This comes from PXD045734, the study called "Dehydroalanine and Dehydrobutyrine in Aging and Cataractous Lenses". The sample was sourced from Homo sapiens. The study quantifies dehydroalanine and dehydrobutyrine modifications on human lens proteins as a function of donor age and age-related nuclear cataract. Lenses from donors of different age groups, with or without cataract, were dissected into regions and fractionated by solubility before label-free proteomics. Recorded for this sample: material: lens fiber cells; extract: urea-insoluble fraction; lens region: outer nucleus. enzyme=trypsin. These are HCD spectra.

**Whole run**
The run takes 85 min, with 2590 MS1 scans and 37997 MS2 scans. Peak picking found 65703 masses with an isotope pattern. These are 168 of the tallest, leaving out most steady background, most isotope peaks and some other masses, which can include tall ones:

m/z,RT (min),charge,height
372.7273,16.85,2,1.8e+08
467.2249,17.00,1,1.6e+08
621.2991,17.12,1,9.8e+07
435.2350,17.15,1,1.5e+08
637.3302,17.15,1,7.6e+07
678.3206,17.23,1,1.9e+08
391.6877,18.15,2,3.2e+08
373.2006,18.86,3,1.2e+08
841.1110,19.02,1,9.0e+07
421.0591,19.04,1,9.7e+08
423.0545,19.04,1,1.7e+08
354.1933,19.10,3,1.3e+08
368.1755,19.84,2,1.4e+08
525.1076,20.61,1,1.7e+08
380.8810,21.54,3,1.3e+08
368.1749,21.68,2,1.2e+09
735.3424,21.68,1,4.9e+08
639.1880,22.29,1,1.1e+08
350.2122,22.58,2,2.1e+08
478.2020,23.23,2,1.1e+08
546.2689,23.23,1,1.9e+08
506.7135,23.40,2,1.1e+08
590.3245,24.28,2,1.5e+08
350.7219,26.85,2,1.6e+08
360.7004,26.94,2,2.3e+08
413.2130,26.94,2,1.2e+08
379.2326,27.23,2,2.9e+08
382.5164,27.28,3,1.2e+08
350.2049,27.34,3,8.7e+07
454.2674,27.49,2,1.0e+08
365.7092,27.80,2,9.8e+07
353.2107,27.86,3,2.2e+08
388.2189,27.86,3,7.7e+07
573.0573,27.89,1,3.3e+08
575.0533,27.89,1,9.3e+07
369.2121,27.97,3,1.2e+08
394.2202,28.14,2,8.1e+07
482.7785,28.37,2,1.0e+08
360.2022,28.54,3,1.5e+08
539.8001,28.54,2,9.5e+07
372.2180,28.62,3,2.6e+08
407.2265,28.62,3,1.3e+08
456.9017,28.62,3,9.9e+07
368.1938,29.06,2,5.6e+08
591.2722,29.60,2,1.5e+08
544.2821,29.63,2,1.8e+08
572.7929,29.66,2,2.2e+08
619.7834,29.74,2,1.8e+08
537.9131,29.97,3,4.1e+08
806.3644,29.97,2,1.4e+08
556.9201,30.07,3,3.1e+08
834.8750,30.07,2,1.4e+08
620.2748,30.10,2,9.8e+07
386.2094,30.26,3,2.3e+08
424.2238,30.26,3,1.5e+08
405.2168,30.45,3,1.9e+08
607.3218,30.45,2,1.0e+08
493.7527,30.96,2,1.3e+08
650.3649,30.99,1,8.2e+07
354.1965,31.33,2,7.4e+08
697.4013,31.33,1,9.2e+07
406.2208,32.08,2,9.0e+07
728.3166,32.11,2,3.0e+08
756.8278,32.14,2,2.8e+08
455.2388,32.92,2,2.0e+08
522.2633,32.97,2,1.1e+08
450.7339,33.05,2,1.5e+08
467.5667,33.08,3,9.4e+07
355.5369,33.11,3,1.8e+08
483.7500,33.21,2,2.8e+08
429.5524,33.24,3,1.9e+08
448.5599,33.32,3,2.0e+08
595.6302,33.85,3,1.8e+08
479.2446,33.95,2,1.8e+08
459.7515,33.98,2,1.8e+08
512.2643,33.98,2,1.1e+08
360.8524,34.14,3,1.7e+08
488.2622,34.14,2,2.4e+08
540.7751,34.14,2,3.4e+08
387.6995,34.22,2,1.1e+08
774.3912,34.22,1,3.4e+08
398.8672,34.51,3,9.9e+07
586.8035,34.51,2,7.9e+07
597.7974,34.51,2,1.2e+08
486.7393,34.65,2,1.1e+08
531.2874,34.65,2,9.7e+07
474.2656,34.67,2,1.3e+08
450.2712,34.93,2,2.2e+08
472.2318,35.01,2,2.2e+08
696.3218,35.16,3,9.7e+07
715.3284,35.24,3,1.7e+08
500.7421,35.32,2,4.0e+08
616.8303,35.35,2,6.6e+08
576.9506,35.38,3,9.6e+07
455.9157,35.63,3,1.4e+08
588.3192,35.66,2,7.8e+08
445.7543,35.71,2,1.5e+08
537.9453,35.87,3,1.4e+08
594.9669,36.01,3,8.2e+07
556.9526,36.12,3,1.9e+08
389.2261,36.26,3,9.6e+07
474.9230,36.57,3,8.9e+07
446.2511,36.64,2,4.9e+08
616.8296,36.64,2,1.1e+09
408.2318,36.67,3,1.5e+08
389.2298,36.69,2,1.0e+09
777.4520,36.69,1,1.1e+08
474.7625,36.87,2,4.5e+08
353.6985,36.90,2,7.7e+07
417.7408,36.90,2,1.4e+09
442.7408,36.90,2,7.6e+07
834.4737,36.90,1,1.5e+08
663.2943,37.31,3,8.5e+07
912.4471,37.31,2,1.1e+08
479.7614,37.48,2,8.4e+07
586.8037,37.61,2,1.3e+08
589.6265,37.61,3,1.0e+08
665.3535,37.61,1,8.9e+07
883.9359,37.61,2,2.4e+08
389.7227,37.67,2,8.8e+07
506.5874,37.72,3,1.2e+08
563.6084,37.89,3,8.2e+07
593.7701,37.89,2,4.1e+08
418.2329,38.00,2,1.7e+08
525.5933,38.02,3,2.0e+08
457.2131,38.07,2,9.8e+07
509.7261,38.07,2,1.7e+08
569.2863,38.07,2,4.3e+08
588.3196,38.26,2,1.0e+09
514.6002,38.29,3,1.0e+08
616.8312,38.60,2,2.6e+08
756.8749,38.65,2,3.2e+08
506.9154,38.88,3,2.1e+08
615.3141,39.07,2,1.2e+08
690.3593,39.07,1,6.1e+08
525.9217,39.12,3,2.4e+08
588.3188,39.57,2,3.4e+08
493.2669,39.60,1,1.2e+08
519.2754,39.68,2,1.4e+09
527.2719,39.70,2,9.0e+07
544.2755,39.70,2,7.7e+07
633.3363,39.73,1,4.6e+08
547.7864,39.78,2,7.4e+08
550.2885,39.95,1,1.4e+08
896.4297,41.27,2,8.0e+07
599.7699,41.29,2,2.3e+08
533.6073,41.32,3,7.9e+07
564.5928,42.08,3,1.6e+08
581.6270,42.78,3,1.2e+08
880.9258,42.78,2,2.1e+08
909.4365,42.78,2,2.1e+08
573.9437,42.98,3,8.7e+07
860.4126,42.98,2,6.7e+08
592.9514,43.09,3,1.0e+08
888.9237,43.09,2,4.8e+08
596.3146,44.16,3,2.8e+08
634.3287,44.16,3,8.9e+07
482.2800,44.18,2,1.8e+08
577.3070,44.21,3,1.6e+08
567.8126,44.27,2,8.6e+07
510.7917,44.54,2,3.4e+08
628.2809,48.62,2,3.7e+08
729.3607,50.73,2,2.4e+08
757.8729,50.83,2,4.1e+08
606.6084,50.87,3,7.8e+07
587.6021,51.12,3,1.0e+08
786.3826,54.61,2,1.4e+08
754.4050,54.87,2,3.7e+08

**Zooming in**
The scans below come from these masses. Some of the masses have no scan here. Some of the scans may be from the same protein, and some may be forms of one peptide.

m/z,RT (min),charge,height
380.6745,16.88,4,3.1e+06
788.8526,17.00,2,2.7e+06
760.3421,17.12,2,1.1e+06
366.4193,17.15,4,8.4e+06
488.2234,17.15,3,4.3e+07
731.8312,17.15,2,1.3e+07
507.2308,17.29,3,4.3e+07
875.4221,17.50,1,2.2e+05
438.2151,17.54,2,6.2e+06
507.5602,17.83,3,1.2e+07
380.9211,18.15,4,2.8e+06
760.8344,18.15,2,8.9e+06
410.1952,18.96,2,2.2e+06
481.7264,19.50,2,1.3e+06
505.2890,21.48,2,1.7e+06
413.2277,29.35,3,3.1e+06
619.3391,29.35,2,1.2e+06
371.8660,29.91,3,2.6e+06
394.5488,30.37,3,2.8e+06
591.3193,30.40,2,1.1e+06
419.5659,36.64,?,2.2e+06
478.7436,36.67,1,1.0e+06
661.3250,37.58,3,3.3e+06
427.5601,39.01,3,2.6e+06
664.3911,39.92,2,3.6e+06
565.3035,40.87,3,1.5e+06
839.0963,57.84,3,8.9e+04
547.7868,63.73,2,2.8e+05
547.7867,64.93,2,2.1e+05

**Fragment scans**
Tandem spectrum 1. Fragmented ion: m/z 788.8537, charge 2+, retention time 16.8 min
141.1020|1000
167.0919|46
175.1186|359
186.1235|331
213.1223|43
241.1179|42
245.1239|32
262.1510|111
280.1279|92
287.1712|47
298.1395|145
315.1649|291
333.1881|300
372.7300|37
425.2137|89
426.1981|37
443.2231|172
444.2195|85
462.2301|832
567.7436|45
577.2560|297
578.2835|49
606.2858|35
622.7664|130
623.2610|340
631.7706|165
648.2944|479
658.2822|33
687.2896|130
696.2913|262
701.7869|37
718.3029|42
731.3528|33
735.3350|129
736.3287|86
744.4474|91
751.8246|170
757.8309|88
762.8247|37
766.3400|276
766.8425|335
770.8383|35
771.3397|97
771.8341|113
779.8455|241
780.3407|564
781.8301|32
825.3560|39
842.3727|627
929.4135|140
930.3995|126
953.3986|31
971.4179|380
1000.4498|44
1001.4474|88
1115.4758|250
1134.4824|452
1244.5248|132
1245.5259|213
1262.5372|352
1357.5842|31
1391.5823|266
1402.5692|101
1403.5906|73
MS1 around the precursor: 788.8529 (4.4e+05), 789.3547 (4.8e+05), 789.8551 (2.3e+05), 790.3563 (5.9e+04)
Labelled peaks: -
Best match: none found

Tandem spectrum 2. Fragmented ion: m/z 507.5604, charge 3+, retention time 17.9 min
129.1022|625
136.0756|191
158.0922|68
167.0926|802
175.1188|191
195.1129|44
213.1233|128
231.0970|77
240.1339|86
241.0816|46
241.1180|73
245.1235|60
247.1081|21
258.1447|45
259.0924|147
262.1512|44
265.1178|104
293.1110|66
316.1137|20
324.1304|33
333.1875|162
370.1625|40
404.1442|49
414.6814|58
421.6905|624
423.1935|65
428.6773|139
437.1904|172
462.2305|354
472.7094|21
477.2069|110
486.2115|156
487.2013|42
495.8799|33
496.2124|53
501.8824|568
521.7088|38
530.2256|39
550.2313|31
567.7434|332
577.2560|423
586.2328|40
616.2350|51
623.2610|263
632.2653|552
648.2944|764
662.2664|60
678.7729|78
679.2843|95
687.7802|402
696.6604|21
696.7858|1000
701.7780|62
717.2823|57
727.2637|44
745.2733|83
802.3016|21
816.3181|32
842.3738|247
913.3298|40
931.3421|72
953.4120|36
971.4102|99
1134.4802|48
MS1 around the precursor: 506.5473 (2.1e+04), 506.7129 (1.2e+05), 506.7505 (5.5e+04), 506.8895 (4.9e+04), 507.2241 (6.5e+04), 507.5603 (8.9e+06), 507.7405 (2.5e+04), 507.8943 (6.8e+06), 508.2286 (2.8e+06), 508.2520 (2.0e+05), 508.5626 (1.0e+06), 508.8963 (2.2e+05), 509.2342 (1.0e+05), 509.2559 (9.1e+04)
Labelled peaks: -
Best match: no peptide assigned

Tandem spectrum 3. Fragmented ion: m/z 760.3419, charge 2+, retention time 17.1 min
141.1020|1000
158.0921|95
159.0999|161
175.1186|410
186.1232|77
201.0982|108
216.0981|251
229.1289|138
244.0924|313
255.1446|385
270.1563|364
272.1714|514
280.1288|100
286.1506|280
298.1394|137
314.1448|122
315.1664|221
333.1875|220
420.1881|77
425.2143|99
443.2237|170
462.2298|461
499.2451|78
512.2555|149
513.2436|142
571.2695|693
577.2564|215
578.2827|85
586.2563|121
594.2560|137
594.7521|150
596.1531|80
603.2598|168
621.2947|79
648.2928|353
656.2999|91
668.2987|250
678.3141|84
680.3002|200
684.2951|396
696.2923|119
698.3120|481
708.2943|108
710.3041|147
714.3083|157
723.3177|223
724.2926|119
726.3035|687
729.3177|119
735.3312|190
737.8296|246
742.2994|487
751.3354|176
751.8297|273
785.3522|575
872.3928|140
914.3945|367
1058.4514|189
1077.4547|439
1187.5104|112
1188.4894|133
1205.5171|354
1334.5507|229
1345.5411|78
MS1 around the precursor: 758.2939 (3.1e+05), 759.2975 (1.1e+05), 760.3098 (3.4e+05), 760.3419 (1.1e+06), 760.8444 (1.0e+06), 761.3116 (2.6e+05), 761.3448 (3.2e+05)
Labelled peaks: 785.3522: y7+, 462.2298: y4+, 1077.4547: y9+, 175.1186: y1+, 914.3945: y8+, 1205.5171: y10+, 648.2928: y6+, 751.8297: p-NH3++, 1334.5507: y11+, 315.1664: b2+, 333.1875: y3+, 577.2564: y5+, 735.3312: b5+, 1058.4514: b8+, 751.3354: p-H2O++, 443.2237: b3+, 603.2598: y10++, 594.7521: y10-NH3++, 872.3928: b6+, 298.1394: b2-NH3+, 594.2560: b9++, 1188.4894: y10-NH3+, 425.2143: b3-H2O+, 158.0921: y1-NH3+, 186.1232: b1+
Best match: [+57.0215]-KEQYEHADEASR [80%] or K[+57.0215]EQYEHADEASR [10%]

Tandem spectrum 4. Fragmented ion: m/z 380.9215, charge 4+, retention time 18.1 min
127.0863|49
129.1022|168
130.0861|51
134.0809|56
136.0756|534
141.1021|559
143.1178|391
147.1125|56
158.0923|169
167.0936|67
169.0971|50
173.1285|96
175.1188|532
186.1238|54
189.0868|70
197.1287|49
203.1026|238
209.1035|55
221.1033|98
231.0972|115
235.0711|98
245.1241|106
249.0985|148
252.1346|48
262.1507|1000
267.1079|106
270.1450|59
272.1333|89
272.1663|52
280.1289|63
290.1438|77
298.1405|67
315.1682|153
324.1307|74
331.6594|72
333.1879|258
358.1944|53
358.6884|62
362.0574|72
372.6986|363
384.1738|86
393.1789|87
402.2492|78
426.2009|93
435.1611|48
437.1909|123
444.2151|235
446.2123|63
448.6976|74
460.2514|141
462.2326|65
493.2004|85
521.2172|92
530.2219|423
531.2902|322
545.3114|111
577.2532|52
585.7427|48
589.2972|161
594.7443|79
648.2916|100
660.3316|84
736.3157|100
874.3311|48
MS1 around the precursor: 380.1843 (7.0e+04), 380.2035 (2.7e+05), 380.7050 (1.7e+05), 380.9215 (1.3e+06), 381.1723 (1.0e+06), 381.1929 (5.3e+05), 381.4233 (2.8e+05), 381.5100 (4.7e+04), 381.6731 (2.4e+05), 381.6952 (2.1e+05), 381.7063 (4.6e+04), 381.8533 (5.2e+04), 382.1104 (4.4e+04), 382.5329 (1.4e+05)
Labelled peaks: 262.1507: y2+, 136.0756: imm Y, 175.1188: y1+, 530.2219: b8++, 333.1879: y3+, 444.2151: b3+, 158.0923: y1-NH3+, 249.0985: int(EH-H2O), 437.1909: b6++, 245.1241: y2-NH3+, 267.1079: int(EH), 648.2916: y6+, 736.3157: b5+, 426.2009: b3-H2O+, 521.2172: b8-H2O++, 393.1789: y7++, 384.1738: y7-H2O++, 594.7443: b9++, 324.1307: int(HAD), 448.6976: y8-H2O++, 298.1405: b2-H2O+, 462.2326: y4+, 280.1289: y5-H2O++, 209.1035: int(HA), 577.2532: y5+, 585.7427: b9-H2O++
Best match: K[+58.0055]EQYEHADEASR [55%]

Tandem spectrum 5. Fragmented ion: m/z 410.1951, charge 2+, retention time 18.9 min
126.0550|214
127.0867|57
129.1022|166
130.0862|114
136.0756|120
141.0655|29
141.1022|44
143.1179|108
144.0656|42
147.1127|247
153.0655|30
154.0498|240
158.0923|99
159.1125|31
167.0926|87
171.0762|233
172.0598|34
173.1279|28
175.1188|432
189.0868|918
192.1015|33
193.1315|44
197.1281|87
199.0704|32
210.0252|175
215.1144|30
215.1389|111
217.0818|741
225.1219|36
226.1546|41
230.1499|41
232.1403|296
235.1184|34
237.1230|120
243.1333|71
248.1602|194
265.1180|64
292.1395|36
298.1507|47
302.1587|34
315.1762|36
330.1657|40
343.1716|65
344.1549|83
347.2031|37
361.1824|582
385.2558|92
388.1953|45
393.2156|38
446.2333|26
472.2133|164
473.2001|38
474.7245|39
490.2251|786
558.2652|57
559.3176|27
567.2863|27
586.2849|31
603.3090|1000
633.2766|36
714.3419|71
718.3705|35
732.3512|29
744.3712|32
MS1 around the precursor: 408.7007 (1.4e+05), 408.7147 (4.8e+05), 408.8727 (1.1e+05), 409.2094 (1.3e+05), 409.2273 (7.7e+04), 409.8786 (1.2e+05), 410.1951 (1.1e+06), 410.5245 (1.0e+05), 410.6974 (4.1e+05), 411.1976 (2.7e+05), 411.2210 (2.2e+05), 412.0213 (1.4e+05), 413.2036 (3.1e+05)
Labelled peaks: 603.3090: y5+, 189.0868: a2+, 490.2251: y4+, 217.0818: b2+, 361.1824: y3+, 175.1188: y1+, 232.1403: y2+, 472.2133: y4-H2O+, 215.1389: int(Q[+0.9840]L-CO), 158.0923: y1-NH3+, 344.1549: y3-NH3+, 714.3419: y6-H2O+, 243.1333: int(Q[+0.9840]L), 343.1716: y3-H2O+, 330.1657: b3+, 473.2001: y4-NH3+, 302.1587: y5++, 199.0704: b2-H2O+, 586.2849: y5-NH3+, 215.1144: y2-NH3+, 732.3512: y6+
Best match: SQ[+0.9840]LEEGR [99%]

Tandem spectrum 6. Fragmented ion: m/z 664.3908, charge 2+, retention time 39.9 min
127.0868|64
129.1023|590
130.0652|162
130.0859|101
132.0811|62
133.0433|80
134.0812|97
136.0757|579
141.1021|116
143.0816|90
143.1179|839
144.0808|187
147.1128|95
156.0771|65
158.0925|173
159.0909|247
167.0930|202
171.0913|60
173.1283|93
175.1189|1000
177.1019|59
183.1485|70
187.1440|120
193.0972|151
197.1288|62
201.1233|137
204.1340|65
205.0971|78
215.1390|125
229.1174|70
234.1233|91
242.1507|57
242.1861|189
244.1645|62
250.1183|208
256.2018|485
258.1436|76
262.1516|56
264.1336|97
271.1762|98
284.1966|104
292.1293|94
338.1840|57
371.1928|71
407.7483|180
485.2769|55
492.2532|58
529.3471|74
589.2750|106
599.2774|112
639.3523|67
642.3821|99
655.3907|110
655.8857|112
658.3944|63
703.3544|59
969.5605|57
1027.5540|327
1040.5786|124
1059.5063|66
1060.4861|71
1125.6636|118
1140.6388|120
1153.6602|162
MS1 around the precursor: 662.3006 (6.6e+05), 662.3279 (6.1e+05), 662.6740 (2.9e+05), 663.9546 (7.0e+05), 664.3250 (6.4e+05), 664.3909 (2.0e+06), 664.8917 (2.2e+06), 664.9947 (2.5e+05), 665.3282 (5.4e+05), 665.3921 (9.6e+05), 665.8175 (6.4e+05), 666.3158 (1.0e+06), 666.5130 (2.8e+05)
Labelled peaks: 175.1189: y1+, 143.1179: a1+, 256.2018: a2+, 1027.5540: y9-NH3+, 407.7483: y7++, 158.0925: y1-NH3+, 1153.6602: b10+, 201.1233: int(EV-CO), 215.1390: int(LT), 1040.5786: b9+, 1140.6388: y10-NH3+, 187.1440: int(LT-CO), 1125.6636: a10+, 655.8857: p-NH3++, 655.3907: p-H2O++, 284.1966: b2+, 271.1762: y2-NH3+, 143.0816: int(AA), 529.3471: y5+, 371.1928: int(EVAA), 229.1174: int(EV), 658.3944: y6+, 197.1288: int(LT-H2O), 242.1507: int(VAA), 485.2769: b8++
Best match: [+57.0215]-LLTEREVAALR [70%]

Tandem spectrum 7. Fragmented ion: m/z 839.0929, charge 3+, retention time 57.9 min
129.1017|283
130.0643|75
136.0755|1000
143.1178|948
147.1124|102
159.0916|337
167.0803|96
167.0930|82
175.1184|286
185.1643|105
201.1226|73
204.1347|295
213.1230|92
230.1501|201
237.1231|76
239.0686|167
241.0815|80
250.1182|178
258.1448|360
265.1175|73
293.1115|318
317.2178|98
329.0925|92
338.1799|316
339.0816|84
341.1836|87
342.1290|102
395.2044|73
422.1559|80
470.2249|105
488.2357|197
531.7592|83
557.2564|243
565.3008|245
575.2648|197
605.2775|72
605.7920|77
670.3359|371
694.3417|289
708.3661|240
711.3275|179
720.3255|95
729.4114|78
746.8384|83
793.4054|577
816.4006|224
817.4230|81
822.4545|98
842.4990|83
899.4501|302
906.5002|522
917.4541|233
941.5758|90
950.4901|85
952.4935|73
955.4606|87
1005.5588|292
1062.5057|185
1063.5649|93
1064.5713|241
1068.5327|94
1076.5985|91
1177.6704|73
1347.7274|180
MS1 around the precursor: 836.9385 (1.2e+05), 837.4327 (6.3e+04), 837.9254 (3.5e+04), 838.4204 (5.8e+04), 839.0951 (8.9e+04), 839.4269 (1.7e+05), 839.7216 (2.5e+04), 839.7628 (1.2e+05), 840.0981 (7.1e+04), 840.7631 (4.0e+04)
Labelled peaks: 136.0755: imm Y, 143.1178: a1+, 793.4054: y7+, 906.5002: y8+, 670.3359: b6-H2O+, 258.1448: b2+, 293.1115: int(YE), 899.4501: b8-H2O+, 204.1347: y2+, 1005.5588: y9+, 694.3417: y6+, 129.1017: y1-H2O+, 565.3008: y5+, 557.2564: b5-H2O+, 917.4541: b8+, 816.4006: b7+, 230.1501: a2+, 575.2648: b5+, 488.2357: b4+, 1062.5057: b9-H2O+, 470.2249: b4-H2O+, 147.1124: y1+, 317.2178: y3+, 1076.5985: y10+, 341.1836: b3-H2O+, 842.4990: y8-CH4SO+, 422.1559: int(YEE), 729.4114: y7-CH4SO+, 237.1231: int(TY-CO), 265.1175: int(TY), 201.1226: int(SI)
Best match: [+57.0215]-ISTESIQTYEETAVIVETM[+15.9949]IGK [65%]

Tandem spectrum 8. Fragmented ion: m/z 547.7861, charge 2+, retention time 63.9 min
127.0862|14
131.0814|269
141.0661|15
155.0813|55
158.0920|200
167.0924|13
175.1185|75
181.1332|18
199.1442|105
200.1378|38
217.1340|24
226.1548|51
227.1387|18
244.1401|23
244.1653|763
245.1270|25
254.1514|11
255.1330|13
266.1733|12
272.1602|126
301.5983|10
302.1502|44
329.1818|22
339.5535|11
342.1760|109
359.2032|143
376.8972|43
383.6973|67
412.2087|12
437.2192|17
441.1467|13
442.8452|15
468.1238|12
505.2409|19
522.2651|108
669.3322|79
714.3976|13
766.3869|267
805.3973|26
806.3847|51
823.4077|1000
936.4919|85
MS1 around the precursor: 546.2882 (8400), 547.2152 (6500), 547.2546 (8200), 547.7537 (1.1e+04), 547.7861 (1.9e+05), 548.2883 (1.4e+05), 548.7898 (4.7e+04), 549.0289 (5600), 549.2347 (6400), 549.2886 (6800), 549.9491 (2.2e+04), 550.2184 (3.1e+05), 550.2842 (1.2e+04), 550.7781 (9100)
Labelled peaks: 823.4077: b8+, 766.3869: b7+, 272.1602: y3+, 522.2651: b5+, 155.0813: y2-H2O+, 805.3973: b8-H2O+, 329.1818: y4+, 254.1514: y3-H2O+
Best match: AYVSTLMGVPG [40%]

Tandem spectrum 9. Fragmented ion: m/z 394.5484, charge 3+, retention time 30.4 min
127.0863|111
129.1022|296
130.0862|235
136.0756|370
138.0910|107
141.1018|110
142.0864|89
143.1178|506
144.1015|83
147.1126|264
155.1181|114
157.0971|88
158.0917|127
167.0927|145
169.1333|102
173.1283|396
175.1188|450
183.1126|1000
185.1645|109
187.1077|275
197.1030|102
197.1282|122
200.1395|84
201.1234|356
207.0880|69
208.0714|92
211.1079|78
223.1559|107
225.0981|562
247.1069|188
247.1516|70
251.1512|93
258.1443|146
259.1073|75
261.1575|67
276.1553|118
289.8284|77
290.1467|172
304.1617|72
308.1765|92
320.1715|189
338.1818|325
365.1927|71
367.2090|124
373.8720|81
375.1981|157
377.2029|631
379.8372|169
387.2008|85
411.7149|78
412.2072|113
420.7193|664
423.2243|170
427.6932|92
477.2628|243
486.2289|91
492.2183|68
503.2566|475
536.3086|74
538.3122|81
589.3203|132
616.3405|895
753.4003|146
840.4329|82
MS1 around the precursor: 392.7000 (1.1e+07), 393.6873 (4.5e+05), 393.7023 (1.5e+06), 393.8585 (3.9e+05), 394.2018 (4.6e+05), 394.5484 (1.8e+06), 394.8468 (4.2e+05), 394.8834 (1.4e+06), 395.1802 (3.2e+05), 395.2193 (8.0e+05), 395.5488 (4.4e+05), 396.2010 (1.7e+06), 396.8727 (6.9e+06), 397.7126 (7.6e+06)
Labelled peaks: 616.3405: y5+, 420.7193: y7++, 377.2029: y6++, 503.2566: y4+, 175.1188: y1+, 201.1234: a2+, 338.1818: int(LSH), 477.2628: y8++, 320.1715: int(LSH-H2O), 375.1981: y3+, 753.4003: y6+, 158.0917: y1-NH3+, 412.2072: y7-NH3++, 486.2289: y4-NH3+, 840.4329: y7+, 411.7149: y7-H2O++, 211.1079: b2-H2O+, 304.1617: y2+
Best match: EVLSHLQAQ[+0.9840]R [99%]

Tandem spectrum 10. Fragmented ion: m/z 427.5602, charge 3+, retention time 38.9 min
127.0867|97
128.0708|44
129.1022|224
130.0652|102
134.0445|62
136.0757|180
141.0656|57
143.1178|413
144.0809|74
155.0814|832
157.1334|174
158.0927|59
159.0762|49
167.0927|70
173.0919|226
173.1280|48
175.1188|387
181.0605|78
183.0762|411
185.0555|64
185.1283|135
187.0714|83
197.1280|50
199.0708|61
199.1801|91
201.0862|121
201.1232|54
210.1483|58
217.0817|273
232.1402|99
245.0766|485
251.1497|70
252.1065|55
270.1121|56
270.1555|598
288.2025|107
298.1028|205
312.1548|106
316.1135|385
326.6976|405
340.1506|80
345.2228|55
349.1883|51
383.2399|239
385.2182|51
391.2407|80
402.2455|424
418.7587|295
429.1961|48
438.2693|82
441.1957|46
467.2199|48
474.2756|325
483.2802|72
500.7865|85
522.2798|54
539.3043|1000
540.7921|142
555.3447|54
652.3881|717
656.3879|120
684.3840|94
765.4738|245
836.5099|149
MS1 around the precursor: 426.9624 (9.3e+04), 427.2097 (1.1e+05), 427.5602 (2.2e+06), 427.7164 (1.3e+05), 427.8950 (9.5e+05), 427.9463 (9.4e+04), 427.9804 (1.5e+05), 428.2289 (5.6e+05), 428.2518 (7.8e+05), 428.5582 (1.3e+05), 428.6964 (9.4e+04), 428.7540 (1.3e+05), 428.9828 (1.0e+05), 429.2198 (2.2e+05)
Labelled peaks: 539.3043: y4+, 652.3881: y5+, 270.1555: y4++, 245.0766: int(DE), 402.2455: y3+, 183.0762: b2-H2O+, 326.6976: y5++, 175.1188: y1+, 316.1135: b3+, 474.2756: y8-H2O++, 418.7587: y7++, 217.0817: int(DE-CO), 765.4738: y6+, 383.2399: y6++, 173.0919: a2+, 298.1028: b3-H2O+, 157.1334: int(AL-CO), 836.5099: y7+, 540.7921: y9++, 185.1283: int(AL), 201.0862: b2+, 288.2025: y2+, 187.0714: int(AD), 483.2802: y8++, 251.1497: int(LH), 158.0927: y1-NH3+, 252.1065: int(HN), 522.2798: y4-NH3+, 385.2182: y3-NH3+, 159.0762: int(AD-CO), 429.1961: int(DEAL)
Best match: EADEALLHNLR [99%]

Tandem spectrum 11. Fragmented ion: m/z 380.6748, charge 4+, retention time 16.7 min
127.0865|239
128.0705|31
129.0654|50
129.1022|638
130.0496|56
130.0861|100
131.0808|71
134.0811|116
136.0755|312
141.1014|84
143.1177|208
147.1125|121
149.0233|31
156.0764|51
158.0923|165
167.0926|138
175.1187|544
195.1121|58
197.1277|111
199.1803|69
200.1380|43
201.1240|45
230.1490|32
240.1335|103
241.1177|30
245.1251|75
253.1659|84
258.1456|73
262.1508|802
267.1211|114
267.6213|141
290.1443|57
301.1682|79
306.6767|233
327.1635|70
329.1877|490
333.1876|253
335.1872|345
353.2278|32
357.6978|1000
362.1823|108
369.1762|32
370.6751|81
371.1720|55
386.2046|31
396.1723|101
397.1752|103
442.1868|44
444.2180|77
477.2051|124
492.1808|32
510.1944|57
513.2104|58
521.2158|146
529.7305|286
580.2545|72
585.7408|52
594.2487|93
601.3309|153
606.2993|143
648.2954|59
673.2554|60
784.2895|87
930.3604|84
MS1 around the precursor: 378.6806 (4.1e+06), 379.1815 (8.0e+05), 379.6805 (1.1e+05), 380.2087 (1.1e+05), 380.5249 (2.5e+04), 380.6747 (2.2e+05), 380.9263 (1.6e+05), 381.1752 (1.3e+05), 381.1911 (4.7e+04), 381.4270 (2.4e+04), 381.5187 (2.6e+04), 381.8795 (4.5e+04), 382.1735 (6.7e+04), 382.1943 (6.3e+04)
Labelled peaks: 262.1508: y2+, 175.1187: y1+, 136.0755: imm Y, 529.7305: b8++, 333.1876: y3+, 158.0923: y1-NH3+, 521.2158: b8-NH3++, 477.2051: y8-H2O++, 240.1335: b2-H2O+, 594.2487: b9++, 444.2180: y4-H2O+, 245.1251: y2-NH3+, 258.1456: b2+, 648.2954: y6+, 510.1944: int(EH[+57.0215]AD), 585.7408: b9-NH3++, 230.1490: a2+, 369.1762: b3-NH3+, 386.2046: b3+, 241.1177: b2-NH3+
Best match: KEQYEH[+57.0215]ADEASR [55%] or KEQYE[+57.0215]HADEASR [20%]

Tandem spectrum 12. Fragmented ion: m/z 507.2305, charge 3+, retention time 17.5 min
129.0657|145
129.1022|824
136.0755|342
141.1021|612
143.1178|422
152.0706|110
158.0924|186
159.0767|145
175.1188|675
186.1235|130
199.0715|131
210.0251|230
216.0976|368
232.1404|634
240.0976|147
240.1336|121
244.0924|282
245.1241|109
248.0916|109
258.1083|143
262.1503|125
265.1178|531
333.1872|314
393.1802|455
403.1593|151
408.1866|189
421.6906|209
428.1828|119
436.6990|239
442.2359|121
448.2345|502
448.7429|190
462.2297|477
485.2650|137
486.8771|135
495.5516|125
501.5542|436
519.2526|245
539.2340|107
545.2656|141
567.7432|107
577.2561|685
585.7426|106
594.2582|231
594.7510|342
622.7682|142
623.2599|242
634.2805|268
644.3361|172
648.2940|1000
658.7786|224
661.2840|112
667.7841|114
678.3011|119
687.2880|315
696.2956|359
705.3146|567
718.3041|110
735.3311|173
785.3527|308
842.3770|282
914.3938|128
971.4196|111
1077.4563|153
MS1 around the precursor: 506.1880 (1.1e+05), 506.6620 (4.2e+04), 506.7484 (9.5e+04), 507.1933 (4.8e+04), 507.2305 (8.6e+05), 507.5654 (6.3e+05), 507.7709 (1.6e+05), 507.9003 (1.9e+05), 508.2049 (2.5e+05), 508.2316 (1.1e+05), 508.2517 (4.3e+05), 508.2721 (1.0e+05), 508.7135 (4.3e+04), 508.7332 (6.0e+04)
Labelled peaks: 648.2940: y6+, 577.2561: y5+, 175.1188: y1+, 462.2297: y4+, 393.1802: y7++, 501.5542: p-NH3+++, 136.0755: imm Y, 594.7510: y10-NH3++, 333.1872: y3+, 785.3527: y7+, 436.6990: b6++, 658.7786: y11-H2O++, 158.0924: y1-NH3+, 735.3311: b5+, 1077.4563: y9+, 240.0976: int(EQ-H2O), 159.0767: int(AS), 258.1083: int(EQ), 186.1235: b1+, 914.3938: y8+, 262.1503: y2+, 428.1828: b6-NH3++, 667.7841: y11++, 718.3041: b5-NH3+, 245.1241: y2-NH3+, 539.2340: y9++, 585.7426: b9-NH3++
Best match: [+57.0215]-KEQYEHADEASR [30%] or KE[+57.0215]QYEHADEASR [25%] or KEQYE[+57.0215]HADEASR [10%]

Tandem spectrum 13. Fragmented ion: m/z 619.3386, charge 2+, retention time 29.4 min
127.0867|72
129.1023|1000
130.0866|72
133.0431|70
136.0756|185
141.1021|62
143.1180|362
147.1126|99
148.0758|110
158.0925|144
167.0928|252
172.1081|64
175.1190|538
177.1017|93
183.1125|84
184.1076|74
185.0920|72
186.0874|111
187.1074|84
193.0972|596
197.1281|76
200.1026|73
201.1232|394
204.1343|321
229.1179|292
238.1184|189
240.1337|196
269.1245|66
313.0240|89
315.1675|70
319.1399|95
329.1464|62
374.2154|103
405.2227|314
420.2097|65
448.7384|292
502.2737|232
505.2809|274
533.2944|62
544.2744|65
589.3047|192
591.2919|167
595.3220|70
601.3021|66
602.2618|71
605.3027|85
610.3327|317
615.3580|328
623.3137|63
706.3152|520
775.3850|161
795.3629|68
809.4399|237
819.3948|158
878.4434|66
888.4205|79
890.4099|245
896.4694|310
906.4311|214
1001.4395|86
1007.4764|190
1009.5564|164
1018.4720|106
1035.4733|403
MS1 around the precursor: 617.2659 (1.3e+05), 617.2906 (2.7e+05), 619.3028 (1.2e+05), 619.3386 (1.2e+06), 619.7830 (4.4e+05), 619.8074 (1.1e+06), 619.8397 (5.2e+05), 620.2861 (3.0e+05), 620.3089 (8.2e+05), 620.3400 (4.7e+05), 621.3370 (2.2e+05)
Compared with scan 9, this peptide measures about 56.04 Da heavier. Recurring here: scan 9's y1+. Shifted by that mass, divided by the ion's charge: scan 9's y6+ to 809.4399, y6++ to 405.2227, y7+ to 896.4694, y7++ to 448.7384, y8++ to 505.2809.
Labelled peaks: 175.1190: y1+, 201.1232: a2+, 615.3580: y5+, 610.3327: p-H2O++, 405.2227: y6++, 896.4694: y7+, 229.1179: b2+, 448.7384: y7++, 505.2809: y8++, 809.4399: y6+, 502.2737: y4+, 1009.5564: y8+, 158.0925: y1-NH3+, 374.2154: y3+, 605.3027: b5-H2O+, 595.3220: a5+, 623.3137: b5+
Best match: EVLSH[+57.0215]LQAQR [90%]

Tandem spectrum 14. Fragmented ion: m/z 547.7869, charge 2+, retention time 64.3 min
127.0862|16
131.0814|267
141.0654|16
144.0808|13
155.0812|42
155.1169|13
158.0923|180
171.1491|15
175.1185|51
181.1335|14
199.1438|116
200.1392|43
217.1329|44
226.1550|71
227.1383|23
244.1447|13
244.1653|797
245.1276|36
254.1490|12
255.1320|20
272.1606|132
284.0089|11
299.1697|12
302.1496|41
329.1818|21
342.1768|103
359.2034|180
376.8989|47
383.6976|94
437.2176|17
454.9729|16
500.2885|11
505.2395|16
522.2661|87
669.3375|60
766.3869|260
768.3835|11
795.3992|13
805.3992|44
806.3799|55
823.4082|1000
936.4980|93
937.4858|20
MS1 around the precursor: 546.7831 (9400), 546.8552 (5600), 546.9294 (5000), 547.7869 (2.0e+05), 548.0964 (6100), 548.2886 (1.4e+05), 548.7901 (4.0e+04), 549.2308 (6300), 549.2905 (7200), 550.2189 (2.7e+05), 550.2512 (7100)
Labelled peaks: -
Best match: no peptide assigned

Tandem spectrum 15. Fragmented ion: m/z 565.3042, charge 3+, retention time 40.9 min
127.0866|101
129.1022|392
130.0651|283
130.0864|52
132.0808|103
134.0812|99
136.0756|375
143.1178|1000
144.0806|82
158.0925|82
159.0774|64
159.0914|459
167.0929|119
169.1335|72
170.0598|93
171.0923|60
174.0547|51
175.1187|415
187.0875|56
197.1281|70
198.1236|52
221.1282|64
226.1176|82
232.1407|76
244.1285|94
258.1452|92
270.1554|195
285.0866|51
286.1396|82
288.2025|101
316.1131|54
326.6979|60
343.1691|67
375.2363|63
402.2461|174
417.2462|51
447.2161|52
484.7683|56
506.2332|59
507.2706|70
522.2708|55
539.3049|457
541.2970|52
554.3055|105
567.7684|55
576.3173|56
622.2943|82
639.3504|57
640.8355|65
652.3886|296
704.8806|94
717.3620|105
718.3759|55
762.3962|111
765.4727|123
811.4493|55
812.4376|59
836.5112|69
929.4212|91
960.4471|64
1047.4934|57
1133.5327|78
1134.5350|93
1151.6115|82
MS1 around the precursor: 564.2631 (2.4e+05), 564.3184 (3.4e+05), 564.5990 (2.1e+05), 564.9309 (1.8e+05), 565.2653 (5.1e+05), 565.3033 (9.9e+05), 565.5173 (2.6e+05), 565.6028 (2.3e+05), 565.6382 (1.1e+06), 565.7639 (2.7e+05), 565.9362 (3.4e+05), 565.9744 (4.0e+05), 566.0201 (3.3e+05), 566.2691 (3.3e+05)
Labelled peaks: -
Best match: unassigned

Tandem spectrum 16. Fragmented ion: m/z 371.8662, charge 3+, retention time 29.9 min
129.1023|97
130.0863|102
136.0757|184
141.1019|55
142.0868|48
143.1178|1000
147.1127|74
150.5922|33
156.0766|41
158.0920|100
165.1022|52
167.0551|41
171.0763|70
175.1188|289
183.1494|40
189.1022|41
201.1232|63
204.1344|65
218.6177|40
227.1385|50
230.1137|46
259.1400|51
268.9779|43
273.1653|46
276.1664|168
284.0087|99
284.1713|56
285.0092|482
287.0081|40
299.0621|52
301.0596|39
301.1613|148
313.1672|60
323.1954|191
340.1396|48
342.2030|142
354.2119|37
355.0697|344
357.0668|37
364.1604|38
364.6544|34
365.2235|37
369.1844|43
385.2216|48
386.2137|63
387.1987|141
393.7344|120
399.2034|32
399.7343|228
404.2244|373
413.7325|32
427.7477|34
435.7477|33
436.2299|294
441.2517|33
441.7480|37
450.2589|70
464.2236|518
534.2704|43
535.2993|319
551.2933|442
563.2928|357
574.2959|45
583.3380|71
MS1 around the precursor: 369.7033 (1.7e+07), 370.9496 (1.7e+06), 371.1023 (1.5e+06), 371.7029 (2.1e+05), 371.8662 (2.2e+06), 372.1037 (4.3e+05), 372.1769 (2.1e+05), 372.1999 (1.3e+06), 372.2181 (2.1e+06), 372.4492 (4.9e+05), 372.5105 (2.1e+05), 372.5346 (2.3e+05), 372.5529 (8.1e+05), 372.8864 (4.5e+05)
Labelled peaks: 464.2236: b3+, 551.2933: y4+, 404.2244: y3+, 563.2928: b4+, 535.2993: a4+, 436.2299: a3+, 175.1188: y1+, 136.0757: imm Y, 276.1664: y2+, 301.1613: b2+, 387.1987: y3-NH3+, 158.0920: y1-NH3+, 386.2137: y3-H2O+, 259.1400: y2-NH3+, 273.1653: a2+, 534.2704: y4-NH3+
Best match: [+57.0215]-RSYVFQTR [65%]

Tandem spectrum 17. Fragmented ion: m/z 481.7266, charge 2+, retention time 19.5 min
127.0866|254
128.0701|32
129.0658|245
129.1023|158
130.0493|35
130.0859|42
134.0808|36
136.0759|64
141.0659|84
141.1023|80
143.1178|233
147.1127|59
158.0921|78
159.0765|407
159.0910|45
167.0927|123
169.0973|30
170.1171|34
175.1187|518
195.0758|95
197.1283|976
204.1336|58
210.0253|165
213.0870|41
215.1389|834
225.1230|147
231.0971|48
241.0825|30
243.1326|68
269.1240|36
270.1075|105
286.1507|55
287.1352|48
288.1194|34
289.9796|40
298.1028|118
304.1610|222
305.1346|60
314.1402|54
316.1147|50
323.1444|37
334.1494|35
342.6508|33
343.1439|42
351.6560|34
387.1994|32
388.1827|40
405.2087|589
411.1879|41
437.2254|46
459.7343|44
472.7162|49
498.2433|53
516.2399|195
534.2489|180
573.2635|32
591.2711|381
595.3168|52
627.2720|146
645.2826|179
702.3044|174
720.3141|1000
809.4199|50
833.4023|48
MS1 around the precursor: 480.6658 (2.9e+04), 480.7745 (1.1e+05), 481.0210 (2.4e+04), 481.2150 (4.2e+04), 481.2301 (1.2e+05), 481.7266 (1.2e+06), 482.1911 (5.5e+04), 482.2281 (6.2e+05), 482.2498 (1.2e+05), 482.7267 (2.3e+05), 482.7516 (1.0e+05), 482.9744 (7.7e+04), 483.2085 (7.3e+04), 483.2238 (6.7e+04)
Labelled peaks: 720.3141: y5+, 215.1389: a2+, 405.2087: y3+, 175.1187: y1+, 304.1610: y2+, 516.2399: y4-H2O+, 534.2489: y4+, 702.3044: y5-H2O+, 225.1230: b2-H2O+, 298.1028: int(E[+57.0215]E-H2O), 158.0921: y1-NH3+, 243.1326: b2+, 286.1507: y2-H2O+, 316.1147: int(E[+57.0215]E), 472.7162: p-H2O++, 287.1352: y2-NH3+, 833.4023: y6+, 231.0971: int(ET), 411.1879: b3-H2O+, 213.0870: int(ET-H2O), 388.1827: y3-NH3+, 351.6560: y5-H2O++, 288.1194: int(E[+57.0215]E-CO), 387.1994: y3-H2O+
Best match: EIE[+57.0215]ETER [60%] or EIEE[+57.0215]TER [15%]

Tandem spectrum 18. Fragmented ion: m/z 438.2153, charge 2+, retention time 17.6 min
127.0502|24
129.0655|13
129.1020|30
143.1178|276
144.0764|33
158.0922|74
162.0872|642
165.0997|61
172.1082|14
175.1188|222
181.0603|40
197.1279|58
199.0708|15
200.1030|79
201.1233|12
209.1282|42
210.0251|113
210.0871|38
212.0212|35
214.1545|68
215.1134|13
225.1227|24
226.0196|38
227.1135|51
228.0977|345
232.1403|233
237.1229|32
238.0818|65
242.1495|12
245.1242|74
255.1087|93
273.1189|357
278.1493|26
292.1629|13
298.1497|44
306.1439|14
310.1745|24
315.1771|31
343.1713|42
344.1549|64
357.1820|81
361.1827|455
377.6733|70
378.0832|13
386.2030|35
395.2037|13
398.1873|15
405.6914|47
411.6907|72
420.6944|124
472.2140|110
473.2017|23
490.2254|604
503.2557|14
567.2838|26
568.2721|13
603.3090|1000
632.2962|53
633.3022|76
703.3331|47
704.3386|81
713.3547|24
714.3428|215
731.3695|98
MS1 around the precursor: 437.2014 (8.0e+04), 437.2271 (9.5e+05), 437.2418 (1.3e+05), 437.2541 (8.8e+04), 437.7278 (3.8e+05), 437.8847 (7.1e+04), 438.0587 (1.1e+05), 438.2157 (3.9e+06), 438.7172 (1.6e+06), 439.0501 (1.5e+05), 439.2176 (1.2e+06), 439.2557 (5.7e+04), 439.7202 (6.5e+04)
Relative to scan 5, this peptide measures about 56.04 Da heavier. Recurring here: scan 5's y1+, y2+, y3+, y4+ and y5+. Shifted by that mass: that scan's b2+ to 273.1189, b3+ to 386.2030.
Labelled peaks: 603.3090: y5+, 490.2254: y4+, 361.1827: y3+, 273.1189: b2+, 232.1403: y2+, 175.1188: y1+, 714.3428: y6-NH3+, 472.2140: y4-H2O+, 731.3695: y6+, 255.1087: b2-H2O+, 357.1820: y6-H2O++, 245.1242: a2+, 158.0922: y1-NH3+, 214.1545: int(QL-CO), 344.1549: y3-NH3+, 343.1713: y3-H2O+, 386.2030: b3+, 713.3547: y6-H2O+, 473.2017: y4-NH3+, 215.1134: y2-NH3+, 242.1495: int(QL)
Best match: [+57.0215]-SQLEEGR [90%]

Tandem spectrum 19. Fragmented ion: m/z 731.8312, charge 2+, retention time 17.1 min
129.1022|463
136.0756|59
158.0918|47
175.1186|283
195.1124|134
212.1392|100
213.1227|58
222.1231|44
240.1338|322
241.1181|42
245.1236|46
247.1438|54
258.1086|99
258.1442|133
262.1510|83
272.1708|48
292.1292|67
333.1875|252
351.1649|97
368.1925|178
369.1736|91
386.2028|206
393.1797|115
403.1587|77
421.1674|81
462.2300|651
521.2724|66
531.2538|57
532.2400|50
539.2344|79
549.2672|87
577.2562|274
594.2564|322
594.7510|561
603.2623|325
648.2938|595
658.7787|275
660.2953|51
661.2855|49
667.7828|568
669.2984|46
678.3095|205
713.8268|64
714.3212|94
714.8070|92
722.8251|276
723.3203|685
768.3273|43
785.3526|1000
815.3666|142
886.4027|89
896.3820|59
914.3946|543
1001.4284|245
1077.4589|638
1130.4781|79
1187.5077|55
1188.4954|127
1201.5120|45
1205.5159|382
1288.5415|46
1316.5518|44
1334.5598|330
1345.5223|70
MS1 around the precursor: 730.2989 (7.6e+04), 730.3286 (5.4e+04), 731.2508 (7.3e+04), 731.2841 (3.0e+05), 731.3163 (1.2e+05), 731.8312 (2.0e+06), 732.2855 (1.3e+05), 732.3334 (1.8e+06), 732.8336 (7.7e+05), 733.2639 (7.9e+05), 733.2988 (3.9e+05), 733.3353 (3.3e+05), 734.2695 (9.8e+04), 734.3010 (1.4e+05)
Labelled peaks: 785.3526: y7+, 723.3203: p-NH3++, 462.2300: y4+, 1077.4589: y9+, 648.2938: y6+, 667.7828: y11++, 594.7510: y10-NH3++, 914.3946: y8+, 1205.5159: y10+, 1334.5598: y11+, 603.2623: y10++, 240.1338: b2-H2O+, 594.2564: y10-H2O++, 175.1186: y1+, 722.8251: p-H2O++, 658.7787: y11-H2O++, 577.2562: y5+, 333.1875: y3+, 1001.4284: b8+, 386.2028: b3+, 678.3095: b5+, 368.1925: b3-H2O+, 815.3666: b6+, 258.1442: b2+, 1188.4954: y10-NH3+, 393.1797: y7++, 258.1086: int(EQ), 369.1736: b3-NH3+, 886.4027: b7+, 549.2672: b4+, 262.1510: y2+, 1130.4781: b9+, 539.2344: y9++, 292.1292: int(QY), 521.2724: a4+, 896.3820: y8-H2O+, 136.0756: imm Y, 531.2538: b4-H2O+, 1187.5077: y10-H2O+, 660.2953: b5-H2O+, 532.2400: b4-NH3+, 661.2855: b5-NH3+, 158.0918: y1-NH3+, 1288.5415: b11+, 245.1236: y2-NH3+, 1201.5120: b10+, 1316.5518: y11-H2O+, 768.3273: y7-NH3+, 241.1181: b2-NH3+
Best match: KEQYEHADEASR [99%]

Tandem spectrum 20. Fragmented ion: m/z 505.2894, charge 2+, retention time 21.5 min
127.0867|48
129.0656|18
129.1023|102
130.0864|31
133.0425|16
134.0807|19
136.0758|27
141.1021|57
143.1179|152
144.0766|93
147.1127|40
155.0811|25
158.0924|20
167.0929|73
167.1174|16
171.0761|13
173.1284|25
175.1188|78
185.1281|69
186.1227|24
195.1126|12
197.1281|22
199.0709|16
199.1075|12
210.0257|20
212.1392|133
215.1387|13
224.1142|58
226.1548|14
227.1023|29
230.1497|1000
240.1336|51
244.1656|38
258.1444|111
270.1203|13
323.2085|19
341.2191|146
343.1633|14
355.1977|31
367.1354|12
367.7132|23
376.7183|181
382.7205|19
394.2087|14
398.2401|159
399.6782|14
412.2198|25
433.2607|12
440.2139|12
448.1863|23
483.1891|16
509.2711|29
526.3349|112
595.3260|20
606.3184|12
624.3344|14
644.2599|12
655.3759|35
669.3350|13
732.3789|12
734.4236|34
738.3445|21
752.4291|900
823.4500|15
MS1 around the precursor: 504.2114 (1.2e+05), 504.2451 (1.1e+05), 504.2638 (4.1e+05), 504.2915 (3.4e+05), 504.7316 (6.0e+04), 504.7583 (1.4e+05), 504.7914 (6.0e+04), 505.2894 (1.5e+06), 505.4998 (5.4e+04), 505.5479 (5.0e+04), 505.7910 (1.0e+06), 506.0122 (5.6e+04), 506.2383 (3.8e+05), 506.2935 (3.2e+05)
Labelled peaks: 230.1497: a2+, 752.4291: y7+, 376.7183: y7++, 398.2401: y4+, 341.2191: y3+, 526.3349: y5+, 258.1444: b2+, 129.1023: y1-H2O+, 240.1336: b2-H2O+, 127.0867: int(GP-CO), 147.1127: y1+, 244.1656: y2+, 655.3759: y6+, 734.4236: y7-H2O+, 130.0864: y1-NH3+, 355.1977: b3+, 509.2711: int(PEKGP), 227.1023: int(PE), 155.0811: int(GP), 412.2198: int(PEKG), 186.1227: int(KG), 367.7132: y7-H2O++, 323.2085: y3-H2O+, 167.1174: int(PP-CO), 226.1548: y2-H2O+, 195.1126: int(PP), 199.1075: int(PE-CO), 433.2607: y8++
Best match: [+57.0215]-SLPEKGPPK [85%]

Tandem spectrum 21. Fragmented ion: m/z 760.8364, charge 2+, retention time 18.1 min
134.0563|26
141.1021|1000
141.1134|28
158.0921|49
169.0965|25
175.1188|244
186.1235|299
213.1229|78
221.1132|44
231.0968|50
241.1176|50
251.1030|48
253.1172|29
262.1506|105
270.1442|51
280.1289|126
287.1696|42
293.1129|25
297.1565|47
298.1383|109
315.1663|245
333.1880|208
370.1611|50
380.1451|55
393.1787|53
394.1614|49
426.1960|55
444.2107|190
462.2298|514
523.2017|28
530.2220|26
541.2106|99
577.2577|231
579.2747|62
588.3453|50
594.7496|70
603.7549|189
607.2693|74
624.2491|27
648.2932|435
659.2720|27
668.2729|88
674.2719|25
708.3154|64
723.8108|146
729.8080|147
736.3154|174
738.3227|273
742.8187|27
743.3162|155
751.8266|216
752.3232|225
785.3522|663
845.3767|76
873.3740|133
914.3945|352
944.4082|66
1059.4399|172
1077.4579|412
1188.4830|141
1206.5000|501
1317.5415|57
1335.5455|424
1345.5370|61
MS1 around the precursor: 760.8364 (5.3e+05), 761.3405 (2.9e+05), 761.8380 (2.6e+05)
Labelled peaks: 785.3522: y7+, 462.2298: y4+, 1206.5000: y10+, 648.2932: y6+, 1077.4579: y9+, 914.3945: y8+, 315.1663: b2+, 175.1188: y1+, 577.2577: y5+, 752.3232: p-NH3++, 751.8266: p-H2O++, 333.1880: y3+, 444.2107: b3+, 603.7549: y10++, 736.3154: b5+, 1059.4399: b8+, 1188.4830: b9+, 873.3740: b6+, 298.1383: b2-NH3+, 262.1506: y2+, 845.3767: a6+, 607.2693: b4+, 594.7496: b9++, 944.4082: b7+, 708.3154: a5+, 579.2747: a4+, 1317.5415: y11-NH3+, 426.1960: b3-H2O+, 393.1787: y7++, 158.0921: y1-NH3+, 297.1565: b2-H2O+, 287.1696: a2+, 659.2720: y11-NH3++, 530.2220: b8++, 293.1129: int(EY)
Best match: K[+58.0055]QEYEHADEASR [75%]

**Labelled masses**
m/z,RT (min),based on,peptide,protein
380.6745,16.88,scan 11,KEQYEH[+57.0215]ADEASR (uncertain),"BFSP1, if the peptide is right"
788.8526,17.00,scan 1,unknown,-
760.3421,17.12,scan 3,[+57.0215]-KEQYEHADEASR (site uncertain),BFSP1
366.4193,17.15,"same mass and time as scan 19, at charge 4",KEQYEHADEASR,BFSP1
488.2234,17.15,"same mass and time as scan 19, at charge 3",KEQYEHADEASR,BFSP1
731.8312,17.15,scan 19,KEQYEHADEASR,BFSP1
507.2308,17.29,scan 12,[+57.0215]-KEQYEHADEASR (only a guess),"BFSP1, if the peptide is right"
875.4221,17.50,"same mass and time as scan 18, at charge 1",[+57.0215]-SQLEEGR,BFSP1
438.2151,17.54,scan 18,[+57.0215]-SQLEEGR,BFSP1
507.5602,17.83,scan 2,unknown,-
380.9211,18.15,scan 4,K[+58.0055]EQYEHADEASR (uncertain),"BFSP1, if the peptide is right"
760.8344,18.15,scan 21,K[+58.0055]QEYEHADEASR (uncertain),-
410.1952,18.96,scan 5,SQ[+0.9840]LEEGR,BFSP1
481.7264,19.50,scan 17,EIE[+57.0215]ETER (uncertain),"BFSP1, if the peptide is right"
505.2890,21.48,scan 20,[+57.0215]-SLPEKGPPK,BFSP1
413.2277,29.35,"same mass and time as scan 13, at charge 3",EVLSH[+57.0215]LQAQR,BFSP1
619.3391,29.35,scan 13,EVLSH[+57.0215]LQAQR,BFSP1
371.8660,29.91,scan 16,[+57.0215]-RSYVFQTR (uncertain),"BFSP1, if the peptide is right"
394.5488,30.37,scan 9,EVLSHLQAQ[+0.9840]R,BFSP1
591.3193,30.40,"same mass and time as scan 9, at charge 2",EVLSHLQAQ[+0.9840]R,BFSP1
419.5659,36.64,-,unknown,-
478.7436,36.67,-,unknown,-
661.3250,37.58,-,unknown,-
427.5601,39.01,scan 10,EADEALLHNLR,BFSP1
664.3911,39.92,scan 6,[+57.0215]-LLTEREVAALR (uncertain),"BFSP1, if the peptide is right"
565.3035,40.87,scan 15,unknown,-
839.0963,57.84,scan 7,[+57.0215]-ISTESIQTYEETAVIVETM[+15.9949]IGK (uncertain),"BFSP1, if the peptide is right"
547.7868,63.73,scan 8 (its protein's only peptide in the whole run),AYVSTLMGVPG (only a guess),"EIF3F, if the peptide is right (rests on one peptide)"
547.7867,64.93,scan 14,unknown,-

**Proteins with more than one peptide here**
- Scans 3, 5, 9, 10, 13, 18, 19 and 20: 5 peptides of Filensin (BFSP1, Q12934). These scans cover residues 12-23, 147-157, 223-239 and 607-615 of its 665 residues. Scans 4, 6, 7, 11, 12, 16 and 17 may belong here too.